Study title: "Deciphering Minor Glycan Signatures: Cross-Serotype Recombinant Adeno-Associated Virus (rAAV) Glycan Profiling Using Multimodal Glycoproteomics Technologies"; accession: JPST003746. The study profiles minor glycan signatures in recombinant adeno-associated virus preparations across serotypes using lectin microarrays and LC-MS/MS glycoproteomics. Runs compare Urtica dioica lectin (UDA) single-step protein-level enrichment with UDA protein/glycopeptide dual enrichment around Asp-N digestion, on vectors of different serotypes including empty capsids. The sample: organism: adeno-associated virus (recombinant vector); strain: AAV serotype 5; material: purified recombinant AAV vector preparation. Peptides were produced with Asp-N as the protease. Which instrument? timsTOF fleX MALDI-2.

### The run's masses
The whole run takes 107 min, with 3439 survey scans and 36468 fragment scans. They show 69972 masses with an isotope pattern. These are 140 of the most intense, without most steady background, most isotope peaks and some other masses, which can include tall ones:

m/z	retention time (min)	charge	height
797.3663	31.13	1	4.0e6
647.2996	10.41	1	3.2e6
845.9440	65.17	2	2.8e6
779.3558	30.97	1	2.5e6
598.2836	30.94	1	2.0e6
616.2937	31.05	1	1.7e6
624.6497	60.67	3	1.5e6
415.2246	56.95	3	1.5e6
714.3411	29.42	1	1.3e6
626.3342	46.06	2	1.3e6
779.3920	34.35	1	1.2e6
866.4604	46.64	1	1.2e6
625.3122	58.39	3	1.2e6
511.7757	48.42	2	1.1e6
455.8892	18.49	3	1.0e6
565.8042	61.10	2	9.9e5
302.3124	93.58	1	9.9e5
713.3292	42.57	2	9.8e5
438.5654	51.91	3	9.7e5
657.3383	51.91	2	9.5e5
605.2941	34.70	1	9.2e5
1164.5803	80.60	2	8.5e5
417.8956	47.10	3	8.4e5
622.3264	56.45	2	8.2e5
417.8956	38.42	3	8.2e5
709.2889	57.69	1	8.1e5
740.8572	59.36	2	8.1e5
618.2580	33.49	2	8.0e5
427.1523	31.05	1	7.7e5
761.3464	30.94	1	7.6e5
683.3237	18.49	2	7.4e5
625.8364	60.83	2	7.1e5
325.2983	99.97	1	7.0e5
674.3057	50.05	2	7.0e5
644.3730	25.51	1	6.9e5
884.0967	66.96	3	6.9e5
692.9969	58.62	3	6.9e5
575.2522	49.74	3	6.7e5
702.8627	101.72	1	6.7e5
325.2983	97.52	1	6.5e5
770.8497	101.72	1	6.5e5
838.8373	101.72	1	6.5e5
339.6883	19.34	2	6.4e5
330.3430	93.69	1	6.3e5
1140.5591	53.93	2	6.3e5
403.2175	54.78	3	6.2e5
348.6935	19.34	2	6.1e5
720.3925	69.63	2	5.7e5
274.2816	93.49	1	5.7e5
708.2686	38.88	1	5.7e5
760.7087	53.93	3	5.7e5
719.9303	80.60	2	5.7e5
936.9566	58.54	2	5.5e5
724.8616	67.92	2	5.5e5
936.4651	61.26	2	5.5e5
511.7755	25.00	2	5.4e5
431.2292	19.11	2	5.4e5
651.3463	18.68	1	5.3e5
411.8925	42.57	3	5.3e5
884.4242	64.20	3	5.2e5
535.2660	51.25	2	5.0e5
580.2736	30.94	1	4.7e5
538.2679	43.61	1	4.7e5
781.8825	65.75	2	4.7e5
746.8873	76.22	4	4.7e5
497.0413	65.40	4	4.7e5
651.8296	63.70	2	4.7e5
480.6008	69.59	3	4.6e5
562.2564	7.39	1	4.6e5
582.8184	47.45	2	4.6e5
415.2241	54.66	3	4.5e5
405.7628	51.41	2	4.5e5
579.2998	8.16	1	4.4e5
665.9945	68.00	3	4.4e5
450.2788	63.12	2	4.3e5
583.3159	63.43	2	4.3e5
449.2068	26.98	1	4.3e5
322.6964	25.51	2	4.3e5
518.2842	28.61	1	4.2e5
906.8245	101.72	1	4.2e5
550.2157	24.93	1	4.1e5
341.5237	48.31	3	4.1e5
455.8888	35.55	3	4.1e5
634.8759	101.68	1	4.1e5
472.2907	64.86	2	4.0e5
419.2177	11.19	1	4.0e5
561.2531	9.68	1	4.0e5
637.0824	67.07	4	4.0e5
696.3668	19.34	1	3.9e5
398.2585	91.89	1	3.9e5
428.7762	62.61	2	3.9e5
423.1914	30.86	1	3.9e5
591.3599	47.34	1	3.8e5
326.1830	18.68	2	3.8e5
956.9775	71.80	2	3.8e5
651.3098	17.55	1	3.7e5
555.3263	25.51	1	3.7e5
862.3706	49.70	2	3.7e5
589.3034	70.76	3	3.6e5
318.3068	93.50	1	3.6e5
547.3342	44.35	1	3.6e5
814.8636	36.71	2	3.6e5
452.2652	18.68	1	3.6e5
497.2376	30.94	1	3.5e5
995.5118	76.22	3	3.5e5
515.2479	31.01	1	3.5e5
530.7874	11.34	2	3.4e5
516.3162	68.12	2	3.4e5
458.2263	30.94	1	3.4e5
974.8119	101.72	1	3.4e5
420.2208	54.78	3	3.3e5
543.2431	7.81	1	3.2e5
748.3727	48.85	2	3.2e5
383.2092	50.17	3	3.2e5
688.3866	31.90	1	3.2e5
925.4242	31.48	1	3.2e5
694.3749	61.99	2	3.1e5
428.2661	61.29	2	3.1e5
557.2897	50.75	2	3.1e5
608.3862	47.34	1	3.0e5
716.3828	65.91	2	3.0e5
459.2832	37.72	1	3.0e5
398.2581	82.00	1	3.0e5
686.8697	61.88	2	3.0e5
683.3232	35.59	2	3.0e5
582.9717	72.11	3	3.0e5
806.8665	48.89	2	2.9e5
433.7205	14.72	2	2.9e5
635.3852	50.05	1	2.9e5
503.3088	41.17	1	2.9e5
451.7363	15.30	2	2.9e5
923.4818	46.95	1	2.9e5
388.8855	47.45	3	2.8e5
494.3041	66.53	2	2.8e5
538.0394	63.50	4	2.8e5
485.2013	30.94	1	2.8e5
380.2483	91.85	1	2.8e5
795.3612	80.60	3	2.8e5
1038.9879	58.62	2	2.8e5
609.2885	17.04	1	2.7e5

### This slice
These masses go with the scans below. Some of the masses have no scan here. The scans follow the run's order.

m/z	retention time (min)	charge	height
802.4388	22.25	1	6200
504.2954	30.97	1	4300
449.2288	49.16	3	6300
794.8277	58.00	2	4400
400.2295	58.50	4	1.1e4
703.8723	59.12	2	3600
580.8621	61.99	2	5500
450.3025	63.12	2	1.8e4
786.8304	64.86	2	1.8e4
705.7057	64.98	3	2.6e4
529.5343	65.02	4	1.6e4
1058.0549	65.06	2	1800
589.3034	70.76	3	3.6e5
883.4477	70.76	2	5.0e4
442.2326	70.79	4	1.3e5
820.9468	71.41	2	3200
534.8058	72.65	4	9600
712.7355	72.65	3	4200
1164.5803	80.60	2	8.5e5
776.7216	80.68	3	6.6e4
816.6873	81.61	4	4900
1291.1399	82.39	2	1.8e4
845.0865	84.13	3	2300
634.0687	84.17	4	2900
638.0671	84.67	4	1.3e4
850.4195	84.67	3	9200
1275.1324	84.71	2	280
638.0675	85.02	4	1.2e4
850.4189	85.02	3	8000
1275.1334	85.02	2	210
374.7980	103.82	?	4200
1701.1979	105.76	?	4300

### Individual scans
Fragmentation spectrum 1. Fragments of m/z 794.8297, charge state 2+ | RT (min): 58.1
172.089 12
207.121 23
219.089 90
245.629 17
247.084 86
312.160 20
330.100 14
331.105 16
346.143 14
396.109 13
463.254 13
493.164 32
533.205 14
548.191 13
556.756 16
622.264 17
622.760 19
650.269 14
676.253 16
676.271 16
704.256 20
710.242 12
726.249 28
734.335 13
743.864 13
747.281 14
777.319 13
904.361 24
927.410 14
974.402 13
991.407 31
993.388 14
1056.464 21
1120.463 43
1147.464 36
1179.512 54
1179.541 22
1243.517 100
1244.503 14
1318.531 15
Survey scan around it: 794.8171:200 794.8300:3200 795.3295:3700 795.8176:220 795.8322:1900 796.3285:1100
Fragment annotation: y11 at 1243.52; y11(2+) at 622.26; b3 +DMV at 346.14; b10 at 1120.46; y11-64 at 1179.51; b10-64 at 1056.46; b12-18 at 1318.53; y11(2+) M+1 at 622.76
Likeliest peptide: DMVPGKPM[+15.9949]C[+45.9877]VESFS
Match confidence: weak
Other candidates: none close

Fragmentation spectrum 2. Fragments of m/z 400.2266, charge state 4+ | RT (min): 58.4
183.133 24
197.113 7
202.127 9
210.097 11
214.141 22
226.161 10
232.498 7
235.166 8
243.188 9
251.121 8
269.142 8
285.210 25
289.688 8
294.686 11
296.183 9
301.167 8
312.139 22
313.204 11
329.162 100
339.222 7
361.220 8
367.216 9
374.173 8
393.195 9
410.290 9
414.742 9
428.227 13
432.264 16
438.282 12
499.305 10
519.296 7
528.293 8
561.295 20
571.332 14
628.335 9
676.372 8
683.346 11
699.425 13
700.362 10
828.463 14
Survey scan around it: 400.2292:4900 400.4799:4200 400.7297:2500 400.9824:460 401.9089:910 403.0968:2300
Fragment annotation: y5 at 561.30; b3 +DGR at 329.16; b4 +V at 428.23; b9(2+) at 519.30; y3-17 at 374.17; y6-17 at 700.36; y7-17 at 828.46; y7-17(2+) at 414.74; a3 at 301.17
Likeliest peptide: DGRVVEPKRAVSRE
Match confidence: weak
Other candidates: none close

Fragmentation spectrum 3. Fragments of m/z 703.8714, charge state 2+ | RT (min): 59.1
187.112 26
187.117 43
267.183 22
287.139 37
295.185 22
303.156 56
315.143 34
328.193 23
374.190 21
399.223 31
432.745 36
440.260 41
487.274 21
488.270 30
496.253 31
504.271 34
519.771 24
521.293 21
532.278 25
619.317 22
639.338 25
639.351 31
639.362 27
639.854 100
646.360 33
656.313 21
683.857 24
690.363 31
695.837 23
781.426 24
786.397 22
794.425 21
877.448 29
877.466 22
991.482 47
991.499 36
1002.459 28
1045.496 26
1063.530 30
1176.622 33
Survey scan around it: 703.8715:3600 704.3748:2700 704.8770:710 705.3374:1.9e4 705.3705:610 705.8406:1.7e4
Fragment annotation: y12(2+) at 646.36; b3 +DVL at 328.19; b4 +A at 399.22; b9 at 991.50; b9(2+) at 496.25; b10-17 at 1045.50
Likeliest peptide: DVLAM(+15.99)AVKM(+15.99)ANVL
Match confidence: strong
Other candidates: none close

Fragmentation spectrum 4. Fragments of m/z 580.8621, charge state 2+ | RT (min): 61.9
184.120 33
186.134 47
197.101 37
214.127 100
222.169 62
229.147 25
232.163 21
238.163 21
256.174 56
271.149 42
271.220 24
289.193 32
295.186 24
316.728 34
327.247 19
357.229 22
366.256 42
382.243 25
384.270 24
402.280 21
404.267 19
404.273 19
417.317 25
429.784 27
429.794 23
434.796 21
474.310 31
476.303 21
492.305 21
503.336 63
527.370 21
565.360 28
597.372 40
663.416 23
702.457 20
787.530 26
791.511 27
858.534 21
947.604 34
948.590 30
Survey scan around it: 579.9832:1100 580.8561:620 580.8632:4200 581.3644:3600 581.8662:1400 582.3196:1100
Fragment annotation: y6 at 663.42; y7 +K at 791.51; y9 +GV at 947.60; y9(2+) at 474.31; b6 at 597.37; b9-17(2+) at 492.31
Likeliest peptide: NVGVKVFKKAA
Match confidence: moderate
Other candidates: none close

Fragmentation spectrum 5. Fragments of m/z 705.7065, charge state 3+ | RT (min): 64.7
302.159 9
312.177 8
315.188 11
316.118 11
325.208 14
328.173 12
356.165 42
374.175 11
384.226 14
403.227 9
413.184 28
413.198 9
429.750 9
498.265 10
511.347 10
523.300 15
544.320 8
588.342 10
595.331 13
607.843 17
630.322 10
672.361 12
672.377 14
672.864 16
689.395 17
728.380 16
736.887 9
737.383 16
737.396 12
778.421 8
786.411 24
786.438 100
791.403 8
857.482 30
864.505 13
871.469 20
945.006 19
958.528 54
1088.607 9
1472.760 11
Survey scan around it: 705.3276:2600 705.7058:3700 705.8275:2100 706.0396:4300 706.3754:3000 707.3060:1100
Fragment annotation: y3 +RID at 403.23; y5 +GK at 588.34; y6 +T at 689.40; y7 +P at 786.44; y8 +A at 857.48; y9 +T at 958.53; y12(2+) +GAK at 607.84; y13(2+) +E at 672.36; y14 +E at 1472.76; y14(2+) at 736.89; y15(2+) +V at 786.41; y17(2+) +GL at 871.47; y18(2+) +F at 945.01; b3 +EPF at 374.18; y14-17(2+) at 728.38; b4-18 at 413.18; y13(2+) M+1 at 672.86; y14(2+) M+1 at 737.38
Likeliest peptide: EPFGLVEEGAKTAPTGKRID
Match confidence: very strong
Other candidates: none close

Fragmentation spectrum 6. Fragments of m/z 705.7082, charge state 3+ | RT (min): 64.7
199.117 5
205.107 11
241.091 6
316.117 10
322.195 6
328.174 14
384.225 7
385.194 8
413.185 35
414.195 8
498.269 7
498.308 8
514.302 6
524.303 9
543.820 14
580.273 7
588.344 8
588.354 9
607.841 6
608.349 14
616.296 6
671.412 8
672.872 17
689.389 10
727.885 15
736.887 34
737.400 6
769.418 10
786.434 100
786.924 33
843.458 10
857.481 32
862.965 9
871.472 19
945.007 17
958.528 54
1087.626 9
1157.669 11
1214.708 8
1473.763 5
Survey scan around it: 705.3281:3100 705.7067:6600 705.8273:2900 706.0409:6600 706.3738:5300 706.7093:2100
Same precursor as scan 5 and at about the same time. The peaks in common include that scan's y6, y7, y8, y9, y12(2+), y14(2+), y17(2+) and y18(2+).
Fragment annotation: y5 at 588.34; y6 +T at 689.39; y7 +P at 786.43; y8 +A at 857.48; y9 +T at 958.53; y10(2+) +K at 543.82; y11 +A at 1157.67; y12(2+) +G at 607.84; y14(2+) +EE at 736.89; y17(2+) +GLV at 871.47; y18(2+) +F at 945.01; y4-17 at 514.30; y7-17 at 769.42; y14-18(2+) at 727.89; y17-17(2+) at 862.97; b4-18 at 413.19; int PTGK at 384.23
Likeliest peptide: EPFGLVEEGAKTAPTGKRID
Match confidence: very strong
Other candidates: none close

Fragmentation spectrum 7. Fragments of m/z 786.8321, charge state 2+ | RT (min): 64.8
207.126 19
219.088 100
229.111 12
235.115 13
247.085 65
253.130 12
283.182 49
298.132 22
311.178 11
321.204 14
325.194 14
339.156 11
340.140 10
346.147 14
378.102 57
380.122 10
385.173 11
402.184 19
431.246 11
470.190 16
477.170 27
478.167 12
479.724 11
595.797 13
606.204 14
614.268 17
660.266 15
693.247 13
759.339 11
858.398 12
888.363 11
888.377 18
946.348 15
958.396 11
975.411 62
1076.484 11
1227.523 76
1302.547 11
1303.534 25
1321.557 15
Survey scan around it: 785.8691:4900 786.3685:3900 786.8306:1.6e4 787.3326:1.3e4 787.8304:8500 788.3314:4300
Fragment annotation: y11 at 1227.52; y11(2+) at 614.27; b3 +DMV at 346.15; b12-18 at 1302.55; b12-17 at 1303.53
Likeliest peptide: DMVPGKPMC[+45.9877]VESFS
Match confidence: weak
Other candidates: none close

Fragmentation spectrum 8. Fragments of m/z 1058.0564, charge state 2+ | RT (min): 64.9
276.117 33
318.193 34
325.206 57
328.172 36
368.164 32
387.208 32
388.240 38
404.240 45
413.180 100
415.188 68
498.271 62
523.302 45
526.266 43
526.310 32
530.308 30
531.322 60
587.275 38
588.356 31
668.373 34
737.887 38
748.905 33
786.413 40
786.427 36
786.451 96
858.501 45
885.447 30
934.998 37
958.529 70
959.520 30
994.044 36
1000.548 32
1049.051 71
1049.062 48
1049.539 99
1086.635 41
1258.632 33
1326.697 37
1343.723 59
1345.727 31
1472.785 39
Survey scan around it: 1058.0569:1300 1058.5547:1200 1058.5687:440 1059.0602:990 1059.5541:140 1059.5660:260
Same neutral mass as scan 5, in a different charge state and at about the same time. Shared peaks include scan 5's y5, y7, y9, y14 and y15(2+).
Fragment annotation: y4 at 531.32; y5 +G at 588.36; y7 +PT at 786.45; y9 +TA at 958.53; y10 +K at 1086.64; y13 +EGA at 1343.72; y14 +E at 1472.79; y15(2+) +V at 786.43; b12 at 1258.63; b18(2+) at 935.00; y13-17 at 1326.70; b4-18 at 413.18; b5-18 at 526.27; p-18(2+) at 1049.05; p-17(2+) at 1049.54
Likeliest peptide: EPFGLVEEGAKTAPTGKRID
Match confidence: very strong
Other candidates: none close

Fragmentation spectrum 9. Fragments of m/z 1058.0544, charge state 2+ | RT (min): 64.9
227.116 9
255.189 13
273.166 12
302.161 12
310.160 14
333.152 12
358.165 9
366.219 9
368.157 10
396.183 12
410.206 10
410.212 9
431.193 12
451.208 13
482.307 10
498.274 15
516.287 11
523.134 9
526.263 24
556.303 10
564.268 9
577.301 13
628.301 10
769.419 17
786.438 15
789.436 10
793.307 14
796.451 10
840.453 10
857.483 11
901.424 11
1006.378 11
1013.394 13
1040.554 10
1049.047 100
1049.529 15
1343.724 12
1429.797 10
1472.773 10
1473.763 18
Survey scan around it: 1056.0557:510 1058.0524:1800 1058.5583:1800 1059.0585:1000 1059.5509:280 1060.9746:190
The same neutral mass as scan 5, at another charge and at about the same time. The peaks in common include scan 5's y7, y8 and y14.
Fragment annotation: y7 at 786.44; y8 +A at 857.48; y13 at 1343.72; y14 +E at 1472.77; b4 at 431.19; b8 at 901.42; y7-17 at 769.42; y8-17 at 840.45; b5-18 at 526.26; p-18(2+) at 1049.05; p-17(2+) at 1049.53
Likeliest peptide: EPFGLVEEGAKTAPTGKRID
Match confidence: strong
Other candidates: none close

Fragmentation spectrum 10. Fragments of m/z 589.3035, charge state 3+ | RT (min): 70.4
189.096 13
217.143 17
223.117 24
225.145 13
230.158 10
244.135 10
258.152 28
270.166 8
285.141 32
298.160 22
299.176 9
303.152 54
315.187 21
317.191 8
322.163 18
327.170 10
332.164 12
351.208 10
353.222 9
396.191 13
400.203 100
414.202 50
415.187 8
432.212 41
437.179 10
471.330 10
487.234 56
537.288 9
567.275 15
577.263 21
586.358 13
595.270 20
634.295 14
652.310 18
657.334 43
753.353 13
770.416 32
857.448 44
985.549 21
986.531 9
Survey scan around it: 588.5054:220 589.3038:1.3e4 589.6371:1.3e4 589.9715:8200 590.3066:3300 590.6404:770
Fragment annotation: y3 +PFH at 400.20; y4 +S at 487.23; y6 +GI at 657.33; y7 +L at 770.42; y8 +S at 857.45; y9 +K at 985.55; b4 at 432.21; b5 +Y at 595.27; b3-18 at 327.17; b4-18 at 414.20; b4-17 at 415.19; b5-18 at 577.26; a5 at 567.28; int SYW at 437.18
Likeliest peptide: DTKSYWKSLGISPFH
Match confidence: very strong
Other candidates: none close

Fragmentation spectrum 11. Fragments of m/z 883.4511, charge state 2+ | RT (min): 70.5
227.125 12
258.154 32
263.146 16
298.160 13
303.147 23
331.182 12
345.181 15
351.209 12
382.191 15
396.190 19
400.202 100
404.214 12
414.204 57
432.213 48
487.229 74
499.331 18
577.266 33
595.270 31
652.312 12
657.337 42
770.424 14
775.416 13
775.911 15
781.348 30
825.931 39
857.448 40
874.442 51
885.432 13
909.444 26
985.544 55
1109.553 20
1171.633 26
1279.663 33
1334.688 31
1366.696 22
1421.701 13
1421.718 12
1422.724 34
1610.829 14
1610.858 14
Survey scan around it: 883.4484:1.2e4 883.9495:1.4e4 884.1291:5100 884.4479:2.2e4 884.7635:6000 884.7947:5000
Same neutral mass as scan 10, at another charge and at about the same time. Shared peaks include scan 10's b4, b5, y3, y4, y6, y7, y8 and y9.
Fragment annotation: y2 +FH at 303.15; y3 +P at 400.20; y4 +S at 487.23; y6 +GI at 657.34; y7 +L at 770.42; y8 +S at 857.45; y9 +K at 985.54; y10 +W at 1171.63; y11 +Y at 1334.69; y12 +S at 1421.72; y13(2+) +K at 775.42; y14(2+) +T at 825.93; b3 +DTK at 345.18; b4 +S at 432.21; b5 +Y at 595.27; b6 +W at 781.35; b7 +K at 909.44; b9 +SL at 1109.55; b11 +GI at 1279.66; b12 +S at 1366.70; b14 +PF at 1610.83; b4-18 at 414.20; b5-18 at 577.27; a4 at 404.21; p-18(2+) at 874.44; y13(2+) M+1 at 775.91
Likeliest peptide: DTKSYWKSLGISPFH
Match confidence: very strong
Other candidates: none close

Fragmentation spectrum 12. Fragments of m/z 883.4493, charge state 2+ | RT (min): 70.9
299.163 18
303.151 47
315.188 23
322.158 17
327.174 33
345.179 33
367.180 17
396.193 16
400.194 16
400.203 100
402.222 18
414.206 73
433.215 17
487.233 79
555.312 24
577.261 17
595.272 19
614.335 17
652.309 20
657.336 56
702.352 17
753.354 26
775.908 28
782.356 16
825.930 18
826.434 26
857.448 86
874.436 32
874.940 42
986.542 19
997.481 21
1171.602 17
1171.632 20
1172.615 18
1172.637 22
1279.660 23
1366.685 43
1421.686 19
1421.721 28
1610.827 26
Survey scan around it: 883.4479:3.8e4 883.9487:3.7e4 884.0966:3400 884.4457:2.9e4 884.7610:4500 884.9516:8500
Same precursor as scan 11 and at about the same time. Recurring here: that scan's y2, y3, y4, y6, y8, y10, y12 and y14(2+).
Fragment annotation: y2 +FH at 303.15; y3 +P at 400.19; y4 +S at 487.23; y6 +GI at 657.34; y8 +SL at 857.45; y10 +WK at 1171.63; y12 +SY at 1421.72; y14(2+) +TK at 825.93; b3 +DTK at 345.18; b5 +SY at 595.27; b11 at 1279.66; b12 +S at 1366.69; b14 +PF at 1610.83; y12-18(2+) at 702.35; b4-18 at 414.21; b5-18 at 577.26; p-18(2+) at 874.44; p-17(2+) at 874.94; y14(2+) M+1 at 826.43; y10 M+1 at 1172.64
Likeliest peptide: DTKSYWKSLGISPFH
Match confidence: very strong
Other candidates: none close

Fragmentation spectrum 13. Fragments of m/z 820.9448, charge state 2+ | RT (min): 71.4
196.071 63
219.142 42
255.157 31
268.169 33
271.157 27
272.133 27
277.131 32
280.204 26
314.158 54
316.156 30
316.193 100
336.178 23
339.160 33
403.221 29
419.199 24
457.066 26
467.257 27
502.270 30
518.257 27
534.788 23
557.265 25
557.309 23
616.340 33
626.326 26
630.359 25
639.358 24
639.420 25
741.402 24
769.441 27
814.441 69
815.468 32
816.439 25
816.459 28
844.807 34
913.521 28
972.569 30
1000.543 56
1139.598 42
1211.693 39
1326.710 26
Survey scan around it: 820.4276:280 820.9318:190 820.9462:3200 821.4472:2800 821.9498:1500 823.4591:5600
Fragment annotation: y4 at 403.22; b10(2+) at 534.79; b11 +A at 1139.60; y8-18 at 741.40
Likeliest peptide: DPIPKSPFSVAVSPSL
Match confidence: weak
Other candidates: none close

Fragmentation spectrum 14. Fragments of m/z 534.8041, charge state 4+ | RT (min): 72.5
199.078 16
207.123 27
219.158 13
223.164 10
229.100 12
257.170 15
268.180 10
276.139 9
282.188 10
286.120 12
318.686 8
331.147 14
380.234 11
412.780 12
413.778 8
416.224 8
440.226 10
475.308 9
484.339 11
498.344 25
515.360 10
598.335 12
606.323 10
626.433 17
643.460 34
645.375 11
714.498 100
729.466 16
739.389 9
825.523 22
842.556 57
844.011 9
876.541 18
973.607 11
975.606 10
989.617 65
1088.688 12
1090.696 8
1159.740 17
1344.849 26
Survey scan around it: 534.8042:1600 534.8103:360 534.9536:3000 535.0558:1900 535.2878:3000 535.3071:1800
Fragment annotation: y4 at 515.36; y5 +K at 643.46; y6 +A at 714.50; y7 +Q at 842.56; y8 +F at 989.62; y9 +V at 1088.69; y10 +A at 1159.74; y12 +GK at 1344.85; y13(2+) +L at 729.47; y4-17 at 498.34; y5-17 at 626.43; y7-17 at 825.52
Likeliest peptide: DTSFGGNLGKAVFQAKKRVL
Match confidence: strong
Other candidates: none close

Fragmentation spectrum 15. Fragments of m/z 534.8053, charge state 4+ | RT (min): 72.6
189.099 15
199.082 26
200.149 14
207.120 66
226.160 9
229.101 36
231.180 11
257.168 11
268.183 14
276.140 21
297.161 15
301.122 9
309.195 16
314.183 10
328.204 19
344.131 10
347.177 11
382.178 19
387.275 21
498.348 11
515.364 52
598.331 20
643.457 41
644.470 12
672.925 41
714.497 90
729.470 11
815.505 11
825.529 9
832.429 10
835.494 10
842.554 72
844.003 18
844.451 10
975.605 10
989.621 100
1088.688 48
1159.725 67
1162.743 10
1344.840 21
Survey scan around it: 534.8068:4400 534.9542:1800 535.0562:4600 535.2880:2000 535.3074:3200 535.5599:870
The same precursor as scan 14 and at about the same time. The peaks in common include scan 14's y5, y6, y7, y8, y9, y10, y12 and y13(2+).
Fragment annotation: y4 at 515.36; y5 +K at 643.46; y6 +A at 714.50; y7 +Q at 842.55; y8 +F at 989.62; y9 +V at 1088.69; y10 +A at 1159.73; y12 +GK at 1344.84; y12(2+) at 672.93; y13(2+) +L at 729.47; y7-17 at 825.53
Likeliest peptide: DTSFGGNLGKAVFQAKKRVL
Match confidence: very strong
Other candidates: none close

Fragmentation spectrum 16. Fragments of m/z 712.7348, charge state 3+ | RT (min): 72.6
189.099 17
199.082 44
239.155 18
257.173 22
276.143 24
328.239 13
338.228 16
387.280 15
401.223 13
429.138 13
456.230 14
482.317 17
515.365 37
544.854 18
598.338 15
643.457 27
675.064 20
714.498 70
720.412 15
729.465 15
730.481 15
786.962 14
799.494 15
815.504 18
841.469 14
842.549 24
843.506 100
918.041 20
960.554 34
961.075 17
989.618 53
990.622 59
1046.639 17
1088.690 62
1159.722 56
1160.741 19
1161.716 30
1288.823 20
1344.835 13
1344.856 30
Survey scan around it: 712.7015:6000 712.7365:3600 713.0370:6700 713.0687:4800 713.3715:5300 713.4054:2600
The same neutral mass as scan 14, at another charge and at about the same time. Shared peaks include that scan's y5, y6, y7, y8, y9, y10, y12 and y13(2+).
Fragment annotation: y4 at 515.37; y5 +K at 643.46; y6 +A at 714.50; y7 +Q at 842.55; y8 +F at 989.62; y9 +V at 1088.69; y9(2+) at 544.85; y10 +A at 1159.72; y12 +GK at 1344.86; y13(2+) +L at 729.47; y16(2+) +GGN at 843.51; y18(2+) +SF at 960.55; y8 M+1 at 990.62
Likeliest peptide: DTSFGGNLGKAVFQAKKRVL
Match confidence: very strong
Other candidates: none close

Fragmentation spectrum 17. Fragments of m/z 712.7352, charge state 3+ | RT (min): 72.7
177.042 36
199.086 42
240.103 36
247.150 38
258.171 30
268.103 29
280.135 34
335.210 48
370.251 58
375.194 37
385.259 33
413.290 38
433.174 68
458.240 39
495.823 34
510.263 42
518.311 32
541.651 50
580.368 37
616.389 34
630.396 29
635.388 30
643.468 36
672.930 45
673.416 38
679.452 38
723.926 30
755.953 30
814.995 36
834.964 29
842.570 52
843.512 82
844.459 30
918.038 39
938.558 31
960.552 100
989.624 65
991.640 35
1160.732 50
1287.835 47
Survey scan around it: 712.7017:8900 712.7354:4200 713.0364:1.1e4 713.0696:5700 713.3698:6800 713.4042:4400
Same precursor as scan 16 and at about the same time. Shared peaks include that scan's y5, y8, y16(2+) and y18(2+).
Fragment annotation: y5 at 643.47; y7 +QA at 842.57; y8 +F at 989.62; y10(2+) +AV at 580.37; y11 +K at 1287.84; y12(2+) +G at 672.93; y15(2+) +GNL at 815.00; y16(2+) +G at 843.51; y18(2+) +SF at 960.55; y3-17 at 370.25; b4-18 at 433.17
Likeliest peptide: DTSFGGNLGKAVFQAKKRVL
Match confidence: strong
Other candidates: none close

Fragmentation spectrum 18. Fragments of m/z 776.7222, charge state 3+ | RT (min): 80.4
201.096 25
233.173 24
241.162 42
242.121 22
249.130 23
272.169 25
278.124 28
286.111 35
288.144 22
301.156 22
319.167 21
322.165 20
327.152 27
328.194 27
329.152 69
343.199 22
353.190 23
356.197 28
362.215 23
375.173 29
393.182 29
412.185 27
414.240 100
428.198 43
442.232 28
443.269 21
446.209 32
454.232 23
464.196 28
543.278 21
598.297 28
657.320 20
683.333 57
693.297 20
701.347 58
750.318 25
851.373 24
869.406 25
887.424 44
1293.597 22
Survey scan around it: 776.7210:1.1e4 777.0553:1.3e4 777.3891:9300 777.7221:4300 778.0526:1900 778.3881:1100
Fragment annotation: y4 at 319.17; b4 at 329.15; b5 +I at 442.23; b6 +T at 543.28; b8 +GT at 701.35; b9 +W at 887.42; y4-18 at 301.16; b8-18 at 683.33; b9-18 at 869.41; int AGIT at 343.20; int WYN at 464.20
Likeliest peptide: AEAGITGTWYNQLGSTFIVTAGA
Match confidence: strong
Other candidates: none close

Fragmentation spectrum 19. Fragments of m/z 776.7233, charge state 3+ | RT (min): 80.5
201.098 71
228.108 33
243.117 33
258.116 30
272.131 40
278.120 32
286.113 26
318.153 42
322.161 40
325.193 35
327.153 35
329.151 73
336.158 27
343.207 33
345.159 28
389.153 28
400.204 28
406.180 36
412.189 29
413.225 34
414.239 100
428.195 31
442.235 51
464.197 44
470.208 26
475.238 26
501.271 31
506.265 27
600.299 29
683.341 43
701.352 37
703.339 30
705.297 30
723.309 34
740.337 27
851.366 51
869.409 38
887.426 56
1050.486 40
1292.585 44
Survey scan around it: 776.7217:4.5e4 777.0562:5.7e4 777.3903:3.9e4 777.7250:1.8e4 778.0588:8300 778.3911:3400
Same precursor as scan 18 and at about the same time. The peaks in common include scan 18's b4, b5, b8 and b9.
Fragment annotation: b4 at 329.15; b5 +I at 442.24; b7 +TG at 600.30; b8 +T at 701.35; b9 +W at 887.43; b10 +Y at 1050.49; b12 +NQ at 1292.59; b8-18 at 683.34; b9-18 at 869.41; int STF at 336.16; int WYN at 464.20
Likeliest peptide: AEAGITGTWYNQLGSTFIVTAGA
Match confidence: strong
Other candidates: none close

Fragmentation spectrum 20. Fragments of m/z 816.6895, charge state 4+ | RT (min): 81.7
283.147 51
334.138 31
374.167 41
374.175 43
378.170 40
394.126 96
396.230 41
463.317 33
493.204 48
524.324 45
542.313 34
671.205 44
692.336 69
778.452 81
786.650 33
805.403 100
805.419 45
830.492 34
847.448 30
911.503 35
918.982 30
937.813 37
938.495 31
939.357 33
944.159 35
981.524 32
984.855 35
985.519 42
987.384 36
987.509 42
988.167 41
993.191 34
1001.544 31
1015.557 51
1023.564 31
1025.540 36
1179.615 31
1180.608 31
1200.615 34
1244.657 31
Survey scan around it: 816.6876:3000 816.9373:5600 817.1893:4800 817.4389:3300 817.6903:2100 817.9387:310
Fragment annotation: y8 at 778.45; b3 +DDY at 394.13; b6 +VKA at 692.34; b7 +L at 805.40; b11 at 1200.62; b21(2+) at 1179.62; y19-18(2+) at 1023.56; int PFE at 374.17
Likeliest peptide: DDYVKALPGQLKPFETLLSQNQGGKTFIVG
Match confidence: weak
Other candidates: none close

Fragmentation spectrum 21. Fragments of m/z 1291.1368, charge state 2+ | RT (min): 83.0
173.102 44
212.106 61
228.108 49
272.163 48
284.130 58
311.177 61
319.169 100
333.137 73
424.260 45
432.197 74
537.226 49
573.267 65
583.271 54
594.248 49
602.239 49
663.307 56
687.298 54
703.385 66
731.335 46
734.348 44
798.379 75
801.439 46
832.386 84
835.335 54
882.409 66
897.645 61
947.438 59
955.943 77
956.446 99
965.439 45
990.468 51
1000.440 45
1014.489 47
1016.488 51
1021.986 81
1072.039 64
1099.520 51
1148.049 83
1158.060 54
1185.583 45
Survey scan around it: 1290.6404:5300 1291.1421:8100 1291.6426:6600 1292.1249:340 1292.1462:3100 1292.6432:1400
Fragment annotation: no assignments
Likeliest peptide: no confident match

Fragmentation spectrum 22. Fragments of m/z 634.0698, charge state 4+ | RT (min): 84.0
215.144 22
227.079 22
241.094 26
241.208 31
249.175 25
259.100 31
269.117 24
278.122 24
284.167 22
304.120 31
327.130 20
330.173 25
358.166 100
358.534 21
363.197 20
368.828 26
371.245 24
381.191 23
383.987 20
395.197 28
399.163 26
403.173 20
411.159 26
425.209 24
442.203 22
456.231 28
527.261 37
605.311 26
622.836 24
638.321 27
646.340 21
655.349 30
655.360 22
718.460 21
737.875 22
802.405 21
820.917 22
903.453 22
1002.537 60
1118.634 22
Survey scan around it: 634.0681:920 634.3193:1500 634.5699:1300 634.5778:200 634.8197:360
Fragment annotation: y3 +NHE at 399.16; y4 +K at 527.26; y5 +K at 655.35; y8 +AYL at 1002.54; y10(2+) +EL at 622.84; y12(2+) +TE at 737.88; y20(4+) at 605.31; b3 +DLE at 358.17; y5-17 at 638.32
Likeliest peptide: DLEMQIESLTEELAYLKKNHE
Match confidence: strong
Other candidates: none close

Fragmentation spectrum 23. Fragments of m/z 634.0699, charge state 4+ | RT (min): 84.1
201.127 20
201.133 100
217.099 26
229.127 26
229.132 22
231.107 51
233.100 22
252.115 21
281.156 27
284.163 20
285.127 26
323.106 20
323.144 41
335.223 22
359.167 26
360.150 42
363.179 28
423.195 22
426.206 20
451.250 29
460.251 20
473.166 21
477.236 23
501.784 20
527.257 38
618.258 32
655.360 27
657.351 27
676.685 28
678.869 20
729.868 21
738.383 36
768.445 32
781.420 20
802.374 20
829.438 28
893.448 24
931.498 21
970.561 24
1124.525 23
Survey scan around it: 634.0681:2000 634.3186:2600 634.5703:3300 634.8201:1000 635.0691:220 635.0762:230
Fragment annotation: y4 at 527.26; y5 +K at 655.36; y6 +L at 768.45; y7 +Y at 931.50; y14-17(2+) at 829.44; y15-18(2+) at 893.45; a2 at 201.13
Likeliest peptide: DLEMQIESLTEELAYLKKNHE
Match confidence: weak
Other candidates: none close

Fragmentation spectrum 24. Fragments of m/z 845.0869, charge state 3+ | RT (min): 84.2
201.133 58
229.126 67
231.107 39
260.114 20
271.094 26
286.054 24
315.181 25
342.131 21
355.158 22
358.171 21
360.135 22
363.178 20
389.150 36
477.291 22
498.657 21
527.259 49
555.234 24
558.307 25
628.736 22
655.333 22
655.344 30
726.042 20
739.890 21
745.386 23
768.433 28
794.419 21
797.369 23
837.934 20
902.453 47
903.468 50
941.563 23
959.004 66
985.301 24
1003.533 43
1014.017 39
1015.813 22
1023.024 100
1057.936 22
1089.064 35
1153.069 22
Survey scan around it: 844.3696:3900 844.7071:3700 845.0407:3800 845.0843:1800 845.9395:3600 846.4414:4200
Fragment annotation: y4 at 527.26; y5 +K at 655.34; y6 +L at 768.43; y9(2+) +LAY at 558.31; y13(2+) at 794.42; y14(2+) +S at 837.93; y15(2+) +E at 902.45; y16(2+) +I at 959.00; y17(2+) +Q at 1023.02; y19(2+) +EM at 1153.07; y17-18(2+) at 1014.02; int EMQ at 389.15
Likeliest peptide: DLEMQIESLTEELAYLKKNHE
Match confidence: very strong
Other candidates: none close

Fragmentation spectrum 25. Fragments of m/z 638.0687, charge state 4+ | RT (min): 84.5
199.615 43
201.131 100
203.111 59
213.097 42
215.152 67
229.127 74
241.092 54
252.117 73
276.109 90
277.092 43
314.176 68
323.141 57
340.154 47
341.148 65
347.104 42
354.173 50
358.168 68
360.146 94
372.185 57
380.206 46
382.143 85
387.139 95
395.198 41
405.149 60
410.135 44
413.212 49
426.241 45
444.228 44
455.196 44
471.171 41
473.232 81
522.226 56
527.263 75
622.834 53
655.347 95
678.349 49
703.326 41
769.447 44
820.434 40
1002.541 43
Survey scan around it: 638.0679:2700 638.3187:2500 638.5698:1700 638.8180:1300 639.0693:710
Against scan 22, the neutral mass is about 16.00 Da heavier. The peaks in common include scan 22's y4, y5, y8 and y10(2+).
Fragment annotation: y4 at 527.26; y5 +K at 655.35; y8 +AYL at 1002.54; y10(2+) +EL at 622.83; y3-17 at 382.14; y11-18(2+) at 678.35; b3-18 at 340.15
Likeliest peptide: DLEM(+15.99)QIESLTEELAYLKKNHE
Match confidence: weak
Other candidates: none close

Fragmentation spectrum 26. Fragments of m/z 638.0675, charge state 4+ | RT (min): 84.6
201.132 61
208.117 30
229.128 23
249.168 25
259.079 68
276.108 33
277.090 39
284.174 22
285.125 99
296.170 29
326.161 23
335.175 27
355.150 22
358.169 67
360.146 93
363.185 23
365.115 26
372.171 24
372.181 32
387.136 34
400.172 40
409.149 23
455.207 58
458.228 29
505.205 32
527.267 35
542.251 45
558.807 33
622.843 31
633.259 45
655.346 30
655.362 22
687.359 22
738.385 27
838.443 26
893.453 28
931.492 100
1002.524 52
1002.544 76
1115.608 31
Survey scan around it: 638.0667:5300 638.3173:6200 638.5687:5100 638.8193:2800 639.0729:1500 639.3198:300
Compared with scan 22, this peptide measures about 15.99 Da heavier. Shared peaks include that scan's b3, y4, y5, y8 and y10(2+).
Fragment annotation: y2 +HE at 285.13; y4 +KN at 527.27; y5 +K at 655.35; y7 +YL at 931.49; y8 +A at 1002.54; y9 +L at 1115.61; y10(2+) +E at 622.84; y11(2+) +E at 687.36; b3 +DLE at 358.17; b4 +M(+15.99) at 505.21; b5 +Q at 633.26; y15-18(2+) at 893.45; int TEE at 360.15; int EEL at 372.18; int QIES at 458.23
Likeliest peptide: DLEM(+15.99)QIESLTEELAYLKKNHE
Match confidence: strong
Other candidates: none close

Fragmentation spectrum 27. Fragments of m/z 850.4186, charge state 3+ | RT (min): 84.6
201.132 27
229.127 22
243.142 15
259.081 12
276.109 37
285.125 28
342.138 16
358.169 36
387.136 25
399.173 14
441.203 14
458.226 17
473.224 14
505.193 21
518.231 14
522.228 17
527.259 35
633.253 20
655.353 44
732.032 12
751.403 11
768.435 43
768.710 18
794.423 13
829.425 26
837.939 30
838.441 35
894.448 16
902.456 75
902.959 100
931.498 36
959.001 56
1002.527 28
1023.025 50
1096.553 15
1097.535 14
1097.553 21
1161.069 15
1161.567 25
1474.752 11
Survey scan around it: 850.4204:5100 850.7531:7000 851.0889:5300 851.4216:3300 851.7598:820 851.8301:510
Same neutral mass as scan 26, at another charge and at about the same time. The peaks in common include that scan's b4, b5, y4, y5, y7 and y8.
Fragment annotation: y4 at 527.26; y5 +K at 655.35; y6 +L at 768.44; y7 +Y at 931.50; y8 +A at 1002.53; y12 at 1474.75; y13(2+) +L at 794.42; y14(2+) +S at 837.94; y15(2+) +E at 902.46; y16(2+) +I at 959.00; y17(2+) +Q at 1023.03; y18(2+) +M(+15.99) at 1096.55; y19(2+) +E at 1161.07; b4 at 505.19; b5 +Q at 633.25; y6-17 at 751.40; y14-17(2+) at 829.43; int QIES at 458.23; int LTEE at 473.22; int LEM(+15.99)Q at 518.23; y14(2+) M+1 at 838.44; y15(2+) M+1 at 902.96; y19(2+) M+1 at 1161.57
Likeliest peptide: DLEM(+15.99)QIESLTEELAYLKKNHE
Match confidence: very strong
Other candidates: none close

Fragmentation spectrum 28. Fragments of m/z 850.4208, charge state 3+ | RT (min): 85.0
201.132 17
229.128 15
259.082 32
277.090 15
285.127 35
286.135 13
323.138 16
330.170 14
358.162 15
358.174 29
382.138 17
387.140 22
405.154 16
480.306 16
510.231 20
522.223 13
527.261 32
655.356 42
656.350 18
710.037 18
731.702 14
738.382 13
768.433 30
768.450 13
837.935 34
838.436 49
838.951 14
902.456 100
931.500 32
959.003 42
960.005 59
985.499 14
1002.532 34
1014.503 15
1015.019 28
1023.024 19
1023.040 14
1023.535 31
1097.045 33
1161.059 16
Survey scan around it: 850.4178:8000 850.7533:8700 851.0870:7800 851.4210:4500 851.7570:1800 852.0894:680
Same neutral mass as scan 26, in a different charge state and at about the same time. Shared peaks include that scan's b3, y4, y5, y7 and y8.
Fragment annotation: y4 at 527.26; y5 +K at 655.36; y6 +L at 768.43; y7 +Y at 931.50; y8 +A at 1002.53; y14(2+) at 837.94; y15(2+) +E at 902.46; y16(2+) +I at 959.00; y17(2+) +Q at 1023.02; y19(2+) +EM(+15.99) at 1161.06; b3 +DLE at 358.16; y3-17 at 382.14; y4-17 at 510.23; y8-17 at 985.50; y17-17(2+) at 1014.50; a3 at 330.17; y14(2+) M+1 at 838.44
Likeliest peptide: DLEM(+15.99)QIESLTEELAYLKKNHE
Match confidence: very strong
Other candidates: none close

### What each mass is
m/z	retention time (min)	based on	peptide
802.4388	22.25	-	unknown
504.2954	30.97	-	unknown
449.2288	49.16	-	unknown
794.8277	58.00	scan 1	DMVPGKPM[+15.9949]C[+45.9877]VESFS (uncertain)
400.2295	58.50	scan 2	DGRVVEPKRAVSRE (uncertain)
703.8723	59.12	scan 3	DVLAM(+15.99)AVKM(+15.99)ANVL
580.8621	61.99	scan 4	NVGVKVFKKAA (uncertain)
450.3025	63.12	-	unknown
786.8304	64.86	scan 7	DMVPGKPMC[+45.9877]VESFS (uncertain)
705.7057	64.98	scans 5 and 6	EPFGLVEEGAKTAPTGKRID
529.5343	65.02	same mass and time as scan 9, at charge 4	EPFGLVEEGAKTAPTGKRID
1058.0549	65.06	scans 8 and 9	EPFGLVEEGAKTAPTGKRID
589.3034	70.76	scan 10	DTKSYWKSLGISPFH
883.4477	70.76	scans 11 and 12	DTKSYWKSLGISPFH
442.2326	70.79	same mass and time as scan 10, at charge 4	DTKSYWKSLGISPFH
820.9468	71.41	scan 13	DPIPKSPFSVAVSPSL (uncertain)
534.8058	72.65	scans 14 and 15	DTSFGGNLGKAVFQAKKRVL
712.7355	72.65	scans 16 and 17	DTSFGGNLGKAVFQAKKRVL
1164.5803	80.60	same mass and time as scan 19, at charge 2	AEAGITGTWYNQLGSTFIVTAGA
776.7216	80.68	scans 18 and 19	AEAGITGTWYNQLGSTFIVTAGA
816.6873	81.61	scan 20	DDYVKALPGQLKPFETLLSQNQGGKTFIVG (uncertain)
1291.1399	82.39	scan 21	unknown
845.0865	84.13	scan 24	DLEMQIESLTEELAYLKKNHE
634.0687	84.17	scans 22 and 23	DLEMQIESLTEELAYLKKNHE
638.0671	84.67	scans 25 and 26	DLEM(+15.99)QIESLTEELAYLKKNHE
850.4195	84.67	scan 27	DLEM(+15.99)QIESLTEELAYLKKNHE
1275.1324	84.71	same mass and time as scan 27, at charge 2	DLEM(+15.99)QIESLTEELAYLKKNHE
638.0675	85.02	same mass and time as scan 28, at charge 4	DLEM(+15.99)QIESLTEELAYLKKNHE
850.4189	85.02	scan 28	DLEM(+15.99)QIESLTEELAYLKKNHE
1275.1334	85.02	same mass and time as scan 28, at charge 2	DLEM(+15.99)QIESLTEELAYLKKNHE
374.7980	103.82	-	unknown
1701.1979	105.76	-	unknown